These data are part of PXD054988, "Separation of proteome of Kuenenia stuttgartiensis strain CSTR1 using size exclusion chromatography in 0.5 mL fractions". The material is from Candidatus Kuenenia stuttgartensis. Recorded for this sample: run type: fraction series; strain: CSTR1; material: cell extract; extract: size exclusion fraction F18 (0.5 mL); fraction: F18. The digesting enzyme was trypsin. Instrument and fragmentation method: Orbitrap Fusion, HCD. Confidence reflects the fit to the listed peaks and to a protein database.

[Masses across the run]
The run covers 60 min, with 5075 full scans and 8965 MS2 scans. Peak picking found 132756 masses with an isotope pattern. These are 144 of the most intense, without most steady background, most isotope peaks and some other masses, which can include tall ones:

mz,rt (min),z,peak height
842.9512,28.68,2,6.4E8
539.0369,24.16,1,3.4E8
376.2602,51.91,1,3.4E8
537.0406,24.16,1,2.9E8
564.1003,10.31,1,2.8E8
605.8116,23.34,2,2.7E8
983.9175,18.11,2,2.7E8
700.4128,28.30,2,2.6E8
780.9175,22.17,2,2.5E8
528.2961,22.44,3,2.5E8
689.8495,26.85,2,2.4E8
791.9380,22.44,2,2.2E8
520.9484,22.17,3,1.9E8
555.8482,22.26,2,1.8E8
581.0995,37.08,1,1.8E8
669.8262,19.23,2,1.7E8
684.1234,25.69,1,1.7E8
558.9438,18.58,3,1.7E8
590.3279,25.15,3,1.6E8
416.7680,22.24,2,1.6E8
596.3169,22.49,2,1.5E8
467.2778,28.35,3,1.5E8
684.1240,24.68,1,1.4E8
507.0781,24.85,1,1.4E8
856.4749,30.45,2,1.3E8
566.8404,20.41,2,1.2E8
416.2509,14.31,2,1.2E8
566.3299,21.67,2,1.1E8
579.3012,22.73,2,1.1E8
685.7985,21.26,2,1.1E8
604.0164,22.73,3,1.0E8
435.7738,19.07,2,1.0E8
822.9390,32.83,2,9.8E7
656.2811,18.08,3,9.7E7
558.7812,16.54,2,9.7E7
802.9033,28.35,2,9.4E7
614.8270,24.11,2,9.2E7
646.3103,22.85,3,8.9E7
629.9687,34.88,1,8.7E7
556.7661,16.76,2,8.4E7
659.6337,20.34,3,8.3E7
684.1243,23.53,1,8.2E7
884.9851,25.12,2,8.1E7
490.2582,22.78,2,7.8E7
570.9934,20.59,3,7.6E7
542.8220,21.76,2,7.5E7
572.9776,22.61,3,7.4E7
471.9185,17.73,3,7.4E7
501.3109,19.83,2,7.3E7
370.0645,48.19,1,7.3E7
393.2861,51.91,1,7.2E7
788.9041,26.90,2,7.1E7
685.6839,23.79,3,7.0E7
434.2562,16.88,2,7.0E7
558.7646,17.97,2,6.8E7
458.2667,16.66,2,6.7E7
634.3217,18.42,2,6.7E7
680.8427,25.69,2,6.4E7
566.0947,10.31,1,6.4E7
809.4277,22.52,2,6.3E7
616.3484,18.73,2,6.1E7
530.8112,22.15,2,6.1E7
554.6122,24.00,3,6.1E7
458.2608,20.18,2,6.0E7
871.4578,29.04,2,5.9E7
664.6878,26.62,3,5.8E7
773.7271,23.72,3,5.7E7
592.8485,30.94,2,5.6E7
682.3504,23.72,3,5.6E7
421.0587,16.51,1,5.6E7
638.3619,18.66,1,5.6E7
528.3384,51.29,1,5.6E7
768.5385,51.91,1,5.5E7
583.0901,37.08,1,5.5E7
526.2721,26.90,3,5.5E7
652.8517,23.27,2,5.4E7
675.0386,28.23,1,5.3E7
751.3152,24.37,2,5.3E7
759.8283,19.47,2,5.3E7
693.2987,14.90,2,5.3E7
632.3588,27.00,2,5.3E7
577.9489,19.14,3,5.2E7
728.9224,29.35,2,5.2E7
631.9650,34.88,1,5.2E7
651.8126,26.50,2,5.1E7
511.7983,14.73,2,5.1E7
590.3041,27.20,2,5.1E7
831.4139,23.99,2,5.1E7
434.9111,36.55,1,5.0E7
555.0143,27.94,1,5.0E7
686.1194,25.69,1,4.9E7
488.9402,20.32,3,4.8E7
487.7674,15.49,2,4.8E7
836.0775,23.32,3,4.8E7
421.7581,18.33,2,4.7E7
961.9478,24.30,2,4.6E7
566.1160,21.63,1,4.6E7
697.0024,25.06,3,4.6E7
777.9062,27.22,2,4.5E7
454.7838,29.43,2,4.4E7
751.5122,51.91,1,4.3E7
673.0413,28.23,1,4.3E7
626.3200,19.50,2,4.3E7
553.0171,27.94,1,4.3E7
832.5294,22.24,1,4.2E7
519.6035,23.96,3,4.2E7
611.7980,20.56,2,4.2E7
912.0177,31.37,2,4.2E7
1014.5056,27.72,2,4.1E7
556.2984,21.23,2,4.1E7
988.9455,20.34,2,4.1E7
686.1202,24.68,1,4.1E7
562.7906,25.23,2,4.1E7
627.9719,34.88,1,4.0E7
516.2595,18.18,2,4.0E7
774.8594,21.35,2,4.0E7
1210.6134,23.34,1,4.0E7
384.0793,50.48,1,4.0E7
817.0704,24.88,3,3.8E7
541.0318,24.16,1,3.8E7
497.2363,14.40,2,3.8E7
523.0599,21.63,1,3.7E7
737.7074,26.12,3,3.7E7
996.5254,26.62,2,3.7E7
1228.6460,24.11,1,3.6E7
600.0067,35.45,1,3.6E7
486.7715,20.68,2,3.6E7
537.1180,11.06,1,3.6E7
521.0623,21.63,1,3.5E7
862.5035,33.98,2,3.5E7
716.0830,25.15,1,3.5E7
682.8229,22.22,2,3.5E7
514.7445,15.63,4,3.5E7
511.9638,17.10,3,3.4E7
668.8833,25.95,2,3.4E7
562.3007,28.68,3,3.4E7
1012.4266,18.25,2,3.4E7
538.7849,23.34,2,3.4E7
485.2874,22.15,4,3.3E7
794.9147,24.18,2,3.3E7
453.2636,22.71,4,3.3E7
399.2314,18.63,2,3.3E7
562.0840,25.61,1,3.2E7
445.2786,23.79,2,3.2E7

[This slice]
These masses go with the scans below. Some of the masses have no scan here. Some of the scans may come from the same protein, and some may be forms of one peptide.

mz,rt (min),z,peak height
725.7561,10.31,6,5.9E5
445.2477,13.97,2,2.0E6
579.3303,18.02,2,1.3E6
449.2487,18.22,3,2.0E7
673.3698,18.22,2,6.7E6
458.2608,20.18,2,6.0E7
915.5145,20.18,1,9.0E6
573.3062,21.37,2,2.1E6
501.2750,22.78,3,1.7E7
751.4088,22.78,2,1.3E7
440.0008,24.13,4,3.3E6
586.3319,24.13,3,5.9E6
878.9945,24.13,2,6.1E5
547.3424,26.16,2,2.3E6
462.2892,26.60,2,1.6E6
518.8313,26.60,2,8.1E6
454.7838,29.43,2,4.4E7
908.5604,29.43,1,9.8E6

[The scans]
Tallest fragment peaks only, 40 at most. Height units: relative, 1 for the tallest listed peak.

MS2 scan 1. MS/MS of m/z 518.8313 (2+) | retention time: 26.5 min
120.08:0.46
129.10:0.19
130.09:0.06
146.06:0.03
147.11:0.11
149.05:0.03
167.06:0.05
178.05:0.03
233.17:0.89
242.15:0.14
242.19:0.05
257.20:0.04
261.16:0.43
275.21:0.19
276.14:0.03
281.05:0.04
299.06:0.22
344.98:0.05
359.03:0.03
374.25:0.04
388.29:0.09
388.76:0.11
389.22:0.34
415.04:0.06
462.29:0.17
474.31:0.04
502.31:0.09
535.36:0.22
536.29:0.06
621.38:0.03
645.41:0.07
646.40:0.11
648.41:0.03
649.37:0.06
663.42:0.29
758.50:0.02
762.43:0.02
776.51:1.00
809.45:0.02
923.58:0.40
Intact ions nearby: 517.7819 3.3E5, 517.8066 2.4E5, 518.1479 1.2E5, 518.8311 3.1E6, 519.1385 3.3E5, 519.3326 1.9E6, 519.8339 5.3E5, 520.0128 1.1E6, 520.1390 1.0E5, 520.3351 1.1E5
Best hit: LFLQFIKK
Certainty: 0.99
Peak annotations: 120.08 -> imm F, 129.10 -> y1-H2O, 130.09 -> y1-NH3, 147.11 -> y1, 233.17 -> a2, 242.15 -> LQ internal, 242.19 -> IK internal, 257.20 -> y2-H2O, 261.16 -> b2, 275.21 -> y2, 276.14 -> QF internal, 374.25 -> b3, 388.29 -> y3, 388.76 -> y6 2+, 389.22 -> FLQ internal, 462.29 -> y7 2+, 474.31 -> a4, 502.31 -> b4, 535.36 -> y4, 536.29 -> FLQF internal, 621.38 -> a5, 646.40 -> y5-NH3, 649.37 -> b5, 663.42 -> y5, 776.51 -> y6, 923.58 -> y7

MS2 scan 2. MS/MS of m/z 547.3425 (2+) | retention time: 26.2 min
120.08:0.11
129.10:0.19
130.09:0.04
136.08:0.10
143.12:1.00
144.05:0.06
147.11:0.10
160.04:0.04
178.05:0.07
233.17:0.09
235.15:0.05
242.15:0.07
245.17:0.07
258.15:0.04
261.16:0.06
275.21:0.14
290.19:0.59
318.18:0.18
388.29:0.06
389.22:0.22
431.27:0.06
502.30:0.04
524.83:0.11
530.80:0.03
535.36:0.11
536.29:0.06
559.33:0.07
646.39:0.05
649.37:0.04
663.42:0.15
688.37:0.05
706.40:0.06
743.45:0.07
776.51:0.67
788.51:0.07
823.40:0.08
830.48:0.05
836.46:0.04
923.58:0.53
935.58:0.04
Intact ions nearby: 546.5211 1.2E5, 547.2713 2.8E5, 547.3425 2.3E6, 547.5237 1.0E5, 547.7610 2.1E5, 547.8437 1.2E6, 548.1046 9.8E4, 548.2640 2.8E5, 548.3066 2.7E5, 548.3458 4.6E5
Against scan 1, the neutral mass is about 57.02 Da heavier. The peaks in common include that scan's y1, y2, y3, y4, y5, y6 and y7. Moved by the same mass: scan 1's b2 to 318.18, b3 to 431.27, b4 to 559.33, b5 to 706.40.
Best hit: (cam)-LFLQFIKK
Certainty: 0.85
Peak annotations: 120.08 -> imm F, 129.10 -> y1-H2O, 130.09 -> y1-NH3, 143.12 -> a1, 147.11 -> y1, 233.17 -> FL-CO internal, 242.15 -> LQ internal, 261.16 -> FL internal, 275.21 -> y2, 290.19 -> a2, 318.18 -> b2, 388.29 -> y3, 389.22 -> FLQ internal, 431.27 -> b3, 502.30 -> LQFI internal, 535.36 -> y4, 536.29 -> FLQF internal, 559.33 -> b4, 646.39 -> y5-NH3, 663.42 -> y5, 706.40 -> b5, 776.51 -> y6, 923.58 -> y7

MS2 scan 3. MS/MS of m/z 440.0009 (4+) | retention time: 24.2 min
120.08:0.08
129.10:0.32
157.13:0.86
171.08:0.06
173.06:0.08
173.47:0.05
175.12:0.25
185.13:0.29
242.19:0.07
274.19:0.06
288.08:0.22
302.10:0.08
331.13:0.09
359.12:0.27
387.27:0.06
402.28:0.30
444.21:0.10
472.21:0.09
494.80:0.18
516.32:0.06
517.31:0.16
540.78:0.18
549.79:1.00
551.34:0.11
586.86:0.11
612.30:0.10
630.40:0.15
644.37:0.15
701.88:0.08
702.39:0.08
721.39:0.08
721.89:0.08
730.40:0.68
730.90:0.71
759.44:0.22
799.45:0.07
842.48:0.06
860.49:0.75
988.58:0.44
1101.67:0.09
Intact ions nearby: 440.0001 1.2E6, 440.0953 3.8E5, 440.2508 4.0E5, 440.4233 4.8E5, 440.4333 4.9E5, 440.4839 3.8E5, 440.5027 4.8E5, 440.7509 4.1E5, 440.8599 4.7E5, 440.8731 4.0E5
Best hit: IAIGDDALKTELDKVR
Certainty: 0.99
Peak annotations: 157.13 -> a2, 173.06 -> GD internal, 175.12 -> y1, 185.13 -> b2, 242.19 -> LK internal, 274.19 -> y2, 288.08 -> GDD internal, 302.10 -> DDA internal, 359.12 -> GDDA internal, 402.28 -> y3, 494.80 -> y8 2+, 517.31 -> y4, 551.34 -> y9 2+, 586.86 -> y10 2+, 630.40 -> y5, 644.37 -> y11 2+, 701.88 -> y12 2+, 702.39 -> y12 2+ isotope, 721.39 -> y13-H2O 2+, 721.89 -> y13-H2O 2+ isotope, 730.40 -> y13 2+, 730.90 -> y13 2+ isotope, 759.44 -> y6, 842.48 -> y7-H2O, 860.49 -> y7, 988.58 -> y8, 1101.67 -> y9

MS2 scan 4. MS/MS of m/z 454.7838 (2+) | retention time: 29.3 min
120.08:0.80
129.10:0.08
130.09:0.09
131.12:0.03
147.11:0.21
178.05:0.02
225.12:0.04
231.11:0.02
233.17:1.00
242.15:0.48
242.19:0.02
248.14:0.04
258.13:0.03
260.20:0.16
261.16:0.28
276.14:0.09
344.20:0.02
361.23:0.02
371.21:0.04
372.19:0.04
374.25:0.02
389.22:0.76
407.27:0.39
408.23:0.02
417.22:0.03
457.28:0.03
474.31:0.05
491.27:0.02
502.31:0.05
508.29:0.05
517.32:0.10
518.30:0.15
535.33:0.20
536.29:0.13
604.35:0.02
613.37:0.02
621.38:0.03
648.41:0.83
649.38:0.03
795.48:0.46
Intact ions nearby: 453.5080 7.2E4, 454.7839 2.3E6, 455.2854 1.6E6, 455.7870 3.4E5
Compared with scan 1, this peptide measures about 128.10 Da lighter. The peaks in common include that scan's b2, b3, b4, b5 and y1. Moved by the same mass: that scan's y3 to 260.20 (y2 here), y4 to 407.27 (y3 here), y5 to 535.33 (y4 here), y6 to 648.41 (y5 here), y7 to 795.48 (y6 here).
Best hit: LFLQFIK
Certainty: 0.98
Peak annotations: 120.08 -> imm F, 129.10 -> y1-H2O, 130.09 -> y1-NH3, 147.11 -> y1, 233.17 -> a2, 242.15 -> LQ internal, 242.19 -> y2-H2O, 248.14 -> QF-CO internal, 260.20 -> y2, 261.16 -> b2, 276.14 -> QF internal, 374.25 -> b3, 389.22 -> FLQ internal, 407.27 -> y3, 474.31 -> a4, 502.31 -> b4, 517.32 -> y4-H2O, 518.30 -> y4-NH3, 535.33 -> y4, 536.29 -> FLQF internal, 621.38 -> a5, 648.41 -> y5, 649.38 -> b5, 795.48 -> y6

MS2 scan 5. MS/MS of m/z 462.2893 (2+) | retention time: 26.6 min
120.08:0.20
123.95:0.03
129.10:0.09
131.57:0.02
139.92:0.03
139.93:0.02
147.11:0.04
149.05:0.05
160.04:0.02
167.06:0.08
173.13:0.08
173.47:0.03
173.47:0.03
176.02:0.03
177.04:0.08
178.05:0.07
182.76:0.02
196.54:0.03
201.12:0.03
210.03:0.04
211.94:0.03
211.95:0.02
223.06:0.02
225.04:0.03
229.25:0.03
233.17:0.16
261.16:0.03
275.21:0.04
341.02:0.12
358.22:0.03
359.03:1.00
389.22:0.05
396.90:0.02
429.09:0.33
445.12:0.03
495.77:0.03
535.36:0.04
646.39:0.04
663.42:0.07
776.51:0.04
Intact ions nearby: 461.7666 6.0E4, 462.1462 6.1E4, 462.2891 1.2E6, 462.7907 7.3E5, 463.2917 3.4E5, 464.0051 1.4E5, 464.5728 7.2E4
Compared with scan 1, the neutral mass is about 113.08 Da lighter. The two peak together, so the shorter may have broken off the longer in the ion source. Recurring here: that scan's y1, y2, y4, y5 and y6. Shifted by that mass: scan 1's b3 to 261.16 (b2 here), b4 to 389.22 (b3 here).
Best hit: FLQFIKK
Certainty: 0.80
Peak annotations: 120.08 -> imm F, 129.10 -> y1-H2O, 147.11 -> y1, 233.17 -> a2, 261.16 -> b2, 275.21 -> y2, 389.22 -> b3, 535.36 -> y4, 646.39 -> y5-NH3, 663.42 -> y5, 776.51 -> y6

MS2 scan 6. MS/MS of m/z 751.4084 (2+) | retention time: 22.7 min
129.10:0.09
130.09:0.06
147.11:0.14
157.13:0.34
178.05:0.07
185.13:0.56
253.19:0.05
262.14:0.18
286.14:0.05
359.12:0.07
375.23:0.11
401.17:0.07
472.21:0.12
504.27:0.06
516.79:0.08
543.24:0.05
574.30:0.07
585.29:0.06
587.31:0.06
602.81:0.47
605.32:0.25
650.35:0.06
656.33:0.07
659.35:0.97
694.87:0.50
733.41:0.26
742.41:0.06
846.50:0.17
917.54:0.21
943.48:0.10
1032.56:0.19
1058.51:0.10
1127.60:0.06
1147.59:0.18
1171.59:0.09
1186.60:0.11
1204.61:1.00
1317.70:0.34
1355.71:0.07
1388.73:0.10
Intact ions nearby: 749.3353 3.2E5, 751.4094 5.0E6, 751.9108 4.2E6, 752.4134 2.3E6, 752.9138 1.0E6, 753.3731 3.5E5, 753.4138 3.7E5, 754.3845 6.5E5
Against scan 3, this peptide measures about 255.17 Da lighter. Shared peaks include scan 3's b2. Shifted by that mass: scan 3's y3 to 147.11 (y1 here), y4 to 262.14 (y2 here), y5 to 375.23 (y3 here), y6 to 504.27 (y4 here), y7 to 605.32 (y5 here).
Best hit: IAIGDDALKTELDK
Certainty: 0.99
Peak annotations: 129.10 -> y1-H2O, 130.09 -> y1-NH3, 147.11 -> y1, 157.13 -> a2, 185.13 -> b2, 262.14 -> y2, 286.14 -> IGD internal, 359.12 -> GDDA internal, 375.23 -> y3, 401.17 -> IGDD internal, 504.27 -> y4, 516.79 -> y9 2+, 574.30 -> y10 2+, 585.29 -> b6, 587.31 -> y5-H2O, 602.81 -> y11 2+, 605.32 -> y5, 650.35 -> y12-H2O 2+, 656.33 -> b7, 659.35 -> y12 2+, 694.87 -> y13 2+, 733.41 -> y6, 742.41 -> precursor-H2O 2+, 846.50 -> y7, 917.54 -> y8, 1032.56 -> y9, 1127.60 -> b11, 1147.59 -> y10, 1186.60 -> y11-H2O, 1204.61 -> y11, 1317.70 -> y12, 1355.71 -> b13, 1388.73 -> y13

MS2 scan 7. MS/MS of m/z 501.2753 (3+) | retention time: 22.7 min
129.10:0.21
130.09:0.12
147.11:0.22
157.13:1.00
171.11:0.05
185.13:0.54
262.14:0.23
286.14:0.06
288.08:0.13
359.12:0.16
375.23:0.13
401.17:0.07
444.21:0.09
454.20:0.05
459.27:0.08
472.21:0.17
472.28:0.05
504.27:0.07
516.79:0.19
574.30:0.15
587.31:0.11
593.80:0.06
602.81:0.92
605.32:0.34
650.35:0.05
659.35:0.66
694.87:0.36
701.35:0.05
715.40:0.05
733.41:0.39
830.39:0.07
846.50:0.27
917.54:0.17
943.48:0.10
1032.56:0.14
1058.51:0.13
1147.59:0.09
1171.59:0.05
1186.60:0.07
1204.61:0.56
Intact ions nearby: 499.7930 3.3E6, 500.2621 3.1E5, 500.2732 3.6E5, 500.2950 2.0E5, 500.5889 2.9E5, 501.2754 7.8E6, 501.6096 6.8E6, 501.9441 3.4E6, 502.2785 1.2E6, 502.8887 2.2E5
Same neutral mass as scan 6, at another charge and at about the same time. Shared peaks include that scan's y9, y9 2+, y10, y10 2+, y11, y11 2+, y12 2+ and y13 2+.
Best hit: IAIGDDALKTELDK
Certainty: 0.99
Peak annotations: 129.10 -> y1-H2O, 130.09 -> y1-NH3, 147.11 -> y1, 157.13 -> a2, 171.11 -> IG internal, 185.13 -> b2, 262.14 -> y2, 286.14 -> IGD internal, 288.08 -> GDD internal, 359.12 -> GDDA internal, 375.23 -> y3, 401.17 -> IGDD internal, 459.27 -> y8 2+, 472.28 -> LKTE internal, 504.27 -> y4, 516.79 -> y9 2+, 574.30 -> y10 2+, 587.31 -> y5-H2O, 593.80 -> y11-H2O 2+, 602.81 -> y11 2+, 605.32 -> y5, 650.35 -> y12-H2O 2+, 659.35 -> y12 2+, 694.87 -> y13 2+, 715.40 -> y6-H2O, 733.41 -> y6, 846.50 -> y7, 917.54 -> y8, 1032.56 -> y9, 1147.59 -> y10, 1186.60 -> y11-H2O, 1204.61 -> y11

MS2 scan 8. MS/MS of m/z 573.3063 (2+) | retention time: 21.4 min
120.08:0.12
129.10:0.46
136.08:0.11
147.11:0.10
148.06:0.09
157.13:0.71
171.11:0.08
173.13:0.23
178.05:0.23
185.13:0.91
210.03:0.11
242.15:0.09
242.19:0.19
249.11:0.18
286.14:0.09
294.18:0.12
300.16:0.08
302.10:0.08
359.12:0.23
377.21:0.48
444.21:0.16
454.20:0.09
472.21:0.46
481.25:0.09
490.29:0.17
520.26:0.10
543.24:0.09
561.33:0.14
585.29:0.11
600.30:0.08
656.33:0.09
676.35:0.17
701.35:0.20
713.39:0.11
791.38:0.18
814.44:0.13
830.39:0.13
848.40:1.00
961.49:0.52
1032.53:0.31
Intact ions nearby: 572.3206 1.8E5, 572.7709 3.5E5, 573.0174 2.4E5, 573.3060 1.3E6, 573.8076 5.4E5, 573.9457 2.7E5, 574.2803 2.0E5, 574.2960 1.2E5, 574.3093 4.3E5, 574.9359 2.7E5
Against scan 6, the neutral mass is about 356.20 Da lighter. The peaks in common include scan 6's b2, b6 and b7. Shifted by that mass: that scan's y4 to 148.06 (y1 here), y5 to 249.11 (y2 here), y6 to 377.21 (y3 here), y7 to 490.29 (y4 here), y8 to 561.33 (y5 here).
Best hit: IAIGDDALKTE
Certainty: 0.99
Peak annotations: 148.06 -> y1, 157.13 -> a2, 171.11 -> IG internal, 185.13 -> b2, 242.15 -> AIG internal, 242.19 -> LK internal, 249.11 -> y2, 286.14 -> IGD internal, 300.16 -> DAL internal, 302.10 -> DDA internal, 359.12 -> GDDA internal, 377.21 -> y3, 481.25 -> y9 2+, 490.29 -> y4, 561.33 -> y5, 585.29 -> b6, 656.33 -> b7, 676.35 -> y6, 791.38 -> y7, 830.39 -> y8-H2O, 848.40 -> y8, 961.49 -> y9, 1032.53 -> y10

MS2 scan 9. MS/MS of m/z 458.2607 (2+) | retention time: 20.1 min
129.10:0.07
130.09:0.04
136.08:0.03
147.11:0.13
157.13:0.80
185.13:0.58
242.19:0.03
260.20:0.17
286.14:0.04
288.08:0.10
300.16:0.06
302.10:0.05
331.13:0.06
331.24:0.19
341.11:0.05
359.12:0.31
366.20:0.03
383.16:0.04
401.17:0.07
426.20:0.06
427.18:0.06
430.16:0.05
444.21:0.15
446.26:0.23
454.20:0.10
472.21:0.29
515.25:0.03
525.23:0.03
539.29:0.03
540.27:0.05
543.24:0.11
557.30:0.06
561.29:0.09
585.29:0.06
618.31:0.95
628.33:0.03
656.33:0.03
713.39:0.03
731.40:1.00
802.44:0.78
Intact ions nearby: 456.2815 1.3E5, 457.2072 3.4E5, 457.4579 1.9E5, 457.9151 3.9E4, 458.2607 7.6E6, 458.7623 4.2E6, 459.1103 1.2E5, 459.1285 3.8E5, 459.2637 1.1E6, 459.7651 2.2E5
Compared with scan 8, this peptide measures about 230.09 Da lighter. Recurring here: that scan's b2, b6 and b7. Moved by the same mass: that scan's y3 to 147.11 (y1 here), y4 to 260.20 (y2 here), y5 to 331.24 (y3 here), y6 to 446.26 (y4 here), y7 to 561.29 (y5 here).
Best hit: IAIGDDALK
Certainty: 0.99
Peak annotations: 129.10 -> y1-H2O, 130.09 -> y1-NH3, 147.11 -> y1, 157.13 -> a2, 185.13 -> b2, 242.19 -> y2-H2O, 260.20 -> y2, 286.14 -> IGD internal, 288.08 -> GDD internal, 300.16 -> DAL internal, 302.10 -> DDA internal, 331.24 -> y3, 359.12 -> GDDA internal, 366.20 -> y7 2+, 401.17 -> IGDD internal, 446.26 -> y4, 557.30 -> a6, 561.29 -> y5, 585.29 -> b6, 618.31 -> y6, 628.33 -> a7, 656.33 -> b7, 713.39 -> y7-H2O, 731.40 -> y7, 802.44 -> y8

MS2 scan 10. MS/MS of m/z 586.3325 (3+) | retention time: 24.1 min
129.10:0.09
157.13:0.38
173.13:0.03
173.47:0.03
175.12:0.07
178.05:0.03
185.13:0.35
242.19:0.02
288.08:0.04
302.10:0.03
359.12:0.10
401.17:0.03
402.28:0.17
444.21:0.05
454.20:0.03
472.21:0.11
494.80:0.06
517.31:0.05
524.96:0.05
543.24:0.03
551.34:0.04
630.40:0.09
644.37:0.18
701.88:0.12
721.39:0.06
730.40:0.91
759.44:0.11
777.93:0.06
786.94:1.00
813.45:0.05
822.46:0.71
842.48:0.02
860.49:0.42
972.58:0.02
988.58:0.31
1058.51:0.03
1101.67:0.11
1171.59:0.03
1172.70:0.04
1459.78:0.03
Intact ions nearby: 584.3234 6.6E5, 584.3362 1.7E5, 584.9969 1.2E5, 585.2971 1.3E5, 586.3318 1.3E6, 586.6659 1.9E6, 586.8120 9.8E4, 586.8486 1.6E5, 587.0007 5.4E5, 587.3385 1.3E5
The same neutral mass as scan 3, in a different charge state and at about the same time. Shared peaks include that scan's y7, y8, y8 2+, y9, y9 2+, y11 2+, y12 2+ and y13 2+.
Best hit: IAIGDDALKTELDKVR
Certainty: 0.99
Peak annotations: 157.13 -> a2, 175.12 -> y1, 185.13 -> b2, 242.19 -> LK internal, 288.08 -> GDD internal, 302.10 -> DDA internal, 359.12 -> GDDA internal, 401.17 -> IGDD internal, 402.28 -> y3, 494.80 -> y8 2+, 517.31 -> y4, 524.96 -> y14 3+, 551.34 -> y9 2+, 630.40 -> y5, 644.37 -> y11 2+, 701.88 -> y12 2+, 721.39 -> y13-H2O 2+, 730.40 -> y13 2+, 759.44 -> y6, 777.93 -> y14-H2O 2+, 786.94 -> y14 2+, 813.45 -> y15-H2O 2+, 822.46 -> y15 2+, 842.48 -> y7-H2O, 860.49 -> y7, 988.58 -> y8, 1101.67 -> y9, 1172.70 -> y10, 1459.78 -> y13

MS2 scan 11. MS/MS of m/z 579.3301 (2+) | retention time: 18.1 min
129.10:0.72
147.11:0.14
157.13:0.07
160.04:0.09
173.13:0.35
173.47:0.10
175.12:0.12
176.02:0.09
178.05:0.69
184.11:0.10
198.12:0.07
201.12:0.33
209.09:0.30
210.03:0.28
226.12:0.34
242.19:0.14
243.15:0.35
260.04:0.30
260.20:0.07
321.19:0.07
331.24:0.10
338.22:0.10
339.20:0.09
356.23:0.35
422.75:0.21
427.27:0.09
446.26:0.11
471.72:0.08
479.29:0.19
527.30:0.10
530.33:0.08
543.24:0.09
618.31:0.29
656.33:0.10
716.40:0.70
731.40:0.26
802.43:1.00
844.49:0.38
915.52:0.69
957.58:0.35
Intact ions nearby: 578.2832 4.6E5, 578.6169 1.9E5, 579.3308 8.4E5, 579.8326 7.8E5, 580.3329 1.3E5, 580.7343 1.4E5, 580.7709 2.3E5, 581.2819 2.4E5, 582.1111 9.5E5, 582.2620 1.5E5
Compared with scan 9, this peptide measures about 242.14 Da heavier. The peaks in common include scan 9's y1, y2, y3, y4, y6, y7 and y8. Moved by the same mass: that scan's b2 to 427.27 (b4 here).
Best hit: NKIAIGDDALK
Certainty: 0.99
Peak annotations: 129.10 -> y1-H2O, 147.11 -> y1, 226.12 -> b2-NH3, 242.19 -> y2-H2O, 243.15 -> b2, 260.20 -> y2, 331.24 -> y3, 338.22 -> b3-H2O, 339.20 -> b3-NH3, 356.23 -> b3, 427.27 -> b4, 446.26 -> y4, 618.31 -> y6, 731.40 -> y7, 802.43 -> y8, 915.52 -> y9

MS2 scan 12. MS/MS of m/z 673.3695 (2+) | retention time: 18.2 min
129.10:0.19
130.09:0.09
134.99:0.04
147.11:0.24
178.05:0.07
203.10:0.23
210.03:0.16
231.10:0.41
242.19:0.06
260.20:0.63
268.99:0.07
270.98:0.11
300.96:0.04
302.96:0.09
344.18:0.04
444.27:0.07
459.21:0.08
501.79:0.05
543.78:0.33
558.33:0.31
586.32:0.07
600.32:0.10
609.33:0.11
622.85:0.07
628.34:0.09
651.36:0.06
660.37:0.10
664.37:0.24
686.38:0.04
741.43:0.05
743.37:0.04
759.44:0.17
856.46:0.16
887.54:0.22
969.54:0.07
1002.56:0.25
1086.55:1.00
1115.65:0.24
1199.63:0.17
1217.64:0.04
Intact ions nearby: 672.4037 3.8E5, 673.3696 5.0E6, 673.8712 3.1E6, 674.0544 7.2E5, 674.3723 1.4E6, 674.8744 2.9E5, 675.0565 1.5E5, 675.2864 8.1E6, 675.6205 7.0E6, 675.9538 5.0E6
Best hit: TELDKVREDIK
Certainty: 0.99
Peak annotations: 129.10 -> y1-H2O, 130.09 -> y1-NH3, 147.11 -> y1, 203.10 -> a2, 231.10 -> b2, 242.19 -> y2-H2O, 260.20 -> y2, 344.18 -> b3, 444.27 -> y7 2+, 459.21 -> b4, 501.79 -> y8 2+, 543.78 -> b9 2+, 558.33 -> y9 2+, 600.32 -> b10 2+, 622.85 -> y10 2+, 660.37 -> y5, 664.37 -> precursor-H2O 2+, 686.38 -> b6, 741.43 -> y6-H2O, 759.44 -> y6, 887.54 -> y7, 1002.56 -> y8, 1086.55 -> b9, 1115.65 -> y9, 1199.63 -> b10

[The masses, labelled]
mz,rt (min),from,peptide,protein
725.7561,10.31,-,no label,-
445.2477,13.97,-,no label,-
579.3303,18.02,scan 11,NKIAIGDDALK,surA
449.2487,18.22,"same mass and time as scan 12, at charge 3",TELDKVREDIK,surA
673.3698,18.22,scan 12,TELDKVREDIK,surA
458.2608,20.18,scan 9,IAIGDDALK,surA
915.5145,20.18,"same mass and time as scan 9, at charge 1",IAIGDDALK,surA
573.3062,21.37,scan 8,IAIGDDALKTE,surA
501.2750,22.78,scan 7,IAIGDDALKTELDK,surA
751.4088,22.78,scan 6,IAIGDDALKTELDK,surA
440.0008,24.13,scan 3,IAIGDDALKTELDKVR,surA
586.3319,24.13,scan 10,IAIGDDALKTELDKVR,surA
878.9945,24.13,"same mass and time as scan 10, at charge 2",IAIGDDALKTELDKVR,surA
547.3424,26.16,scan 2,(cam)-LFLQFIKK,surA
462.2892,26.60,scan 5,FLQFIKK (uncertain),"surA, if the peptide is right"
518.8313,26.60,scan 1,LFLQFIKK,surA
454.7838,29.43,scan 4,LFLQFIK,surA
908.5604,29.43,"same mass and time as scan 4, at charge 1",LFLQFIK,surA

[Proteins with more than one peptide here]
- Scans 1, 2, 3, 4, 6, 7, 8, 9, 10, 11 and 12: 8 peptides of peptidylprolyl isomerase (surA, Q1PW67, Kuenenia stuttgartiensis). These scans cover residues 100-129 of its 333 residues. Scan 5 may belong here too.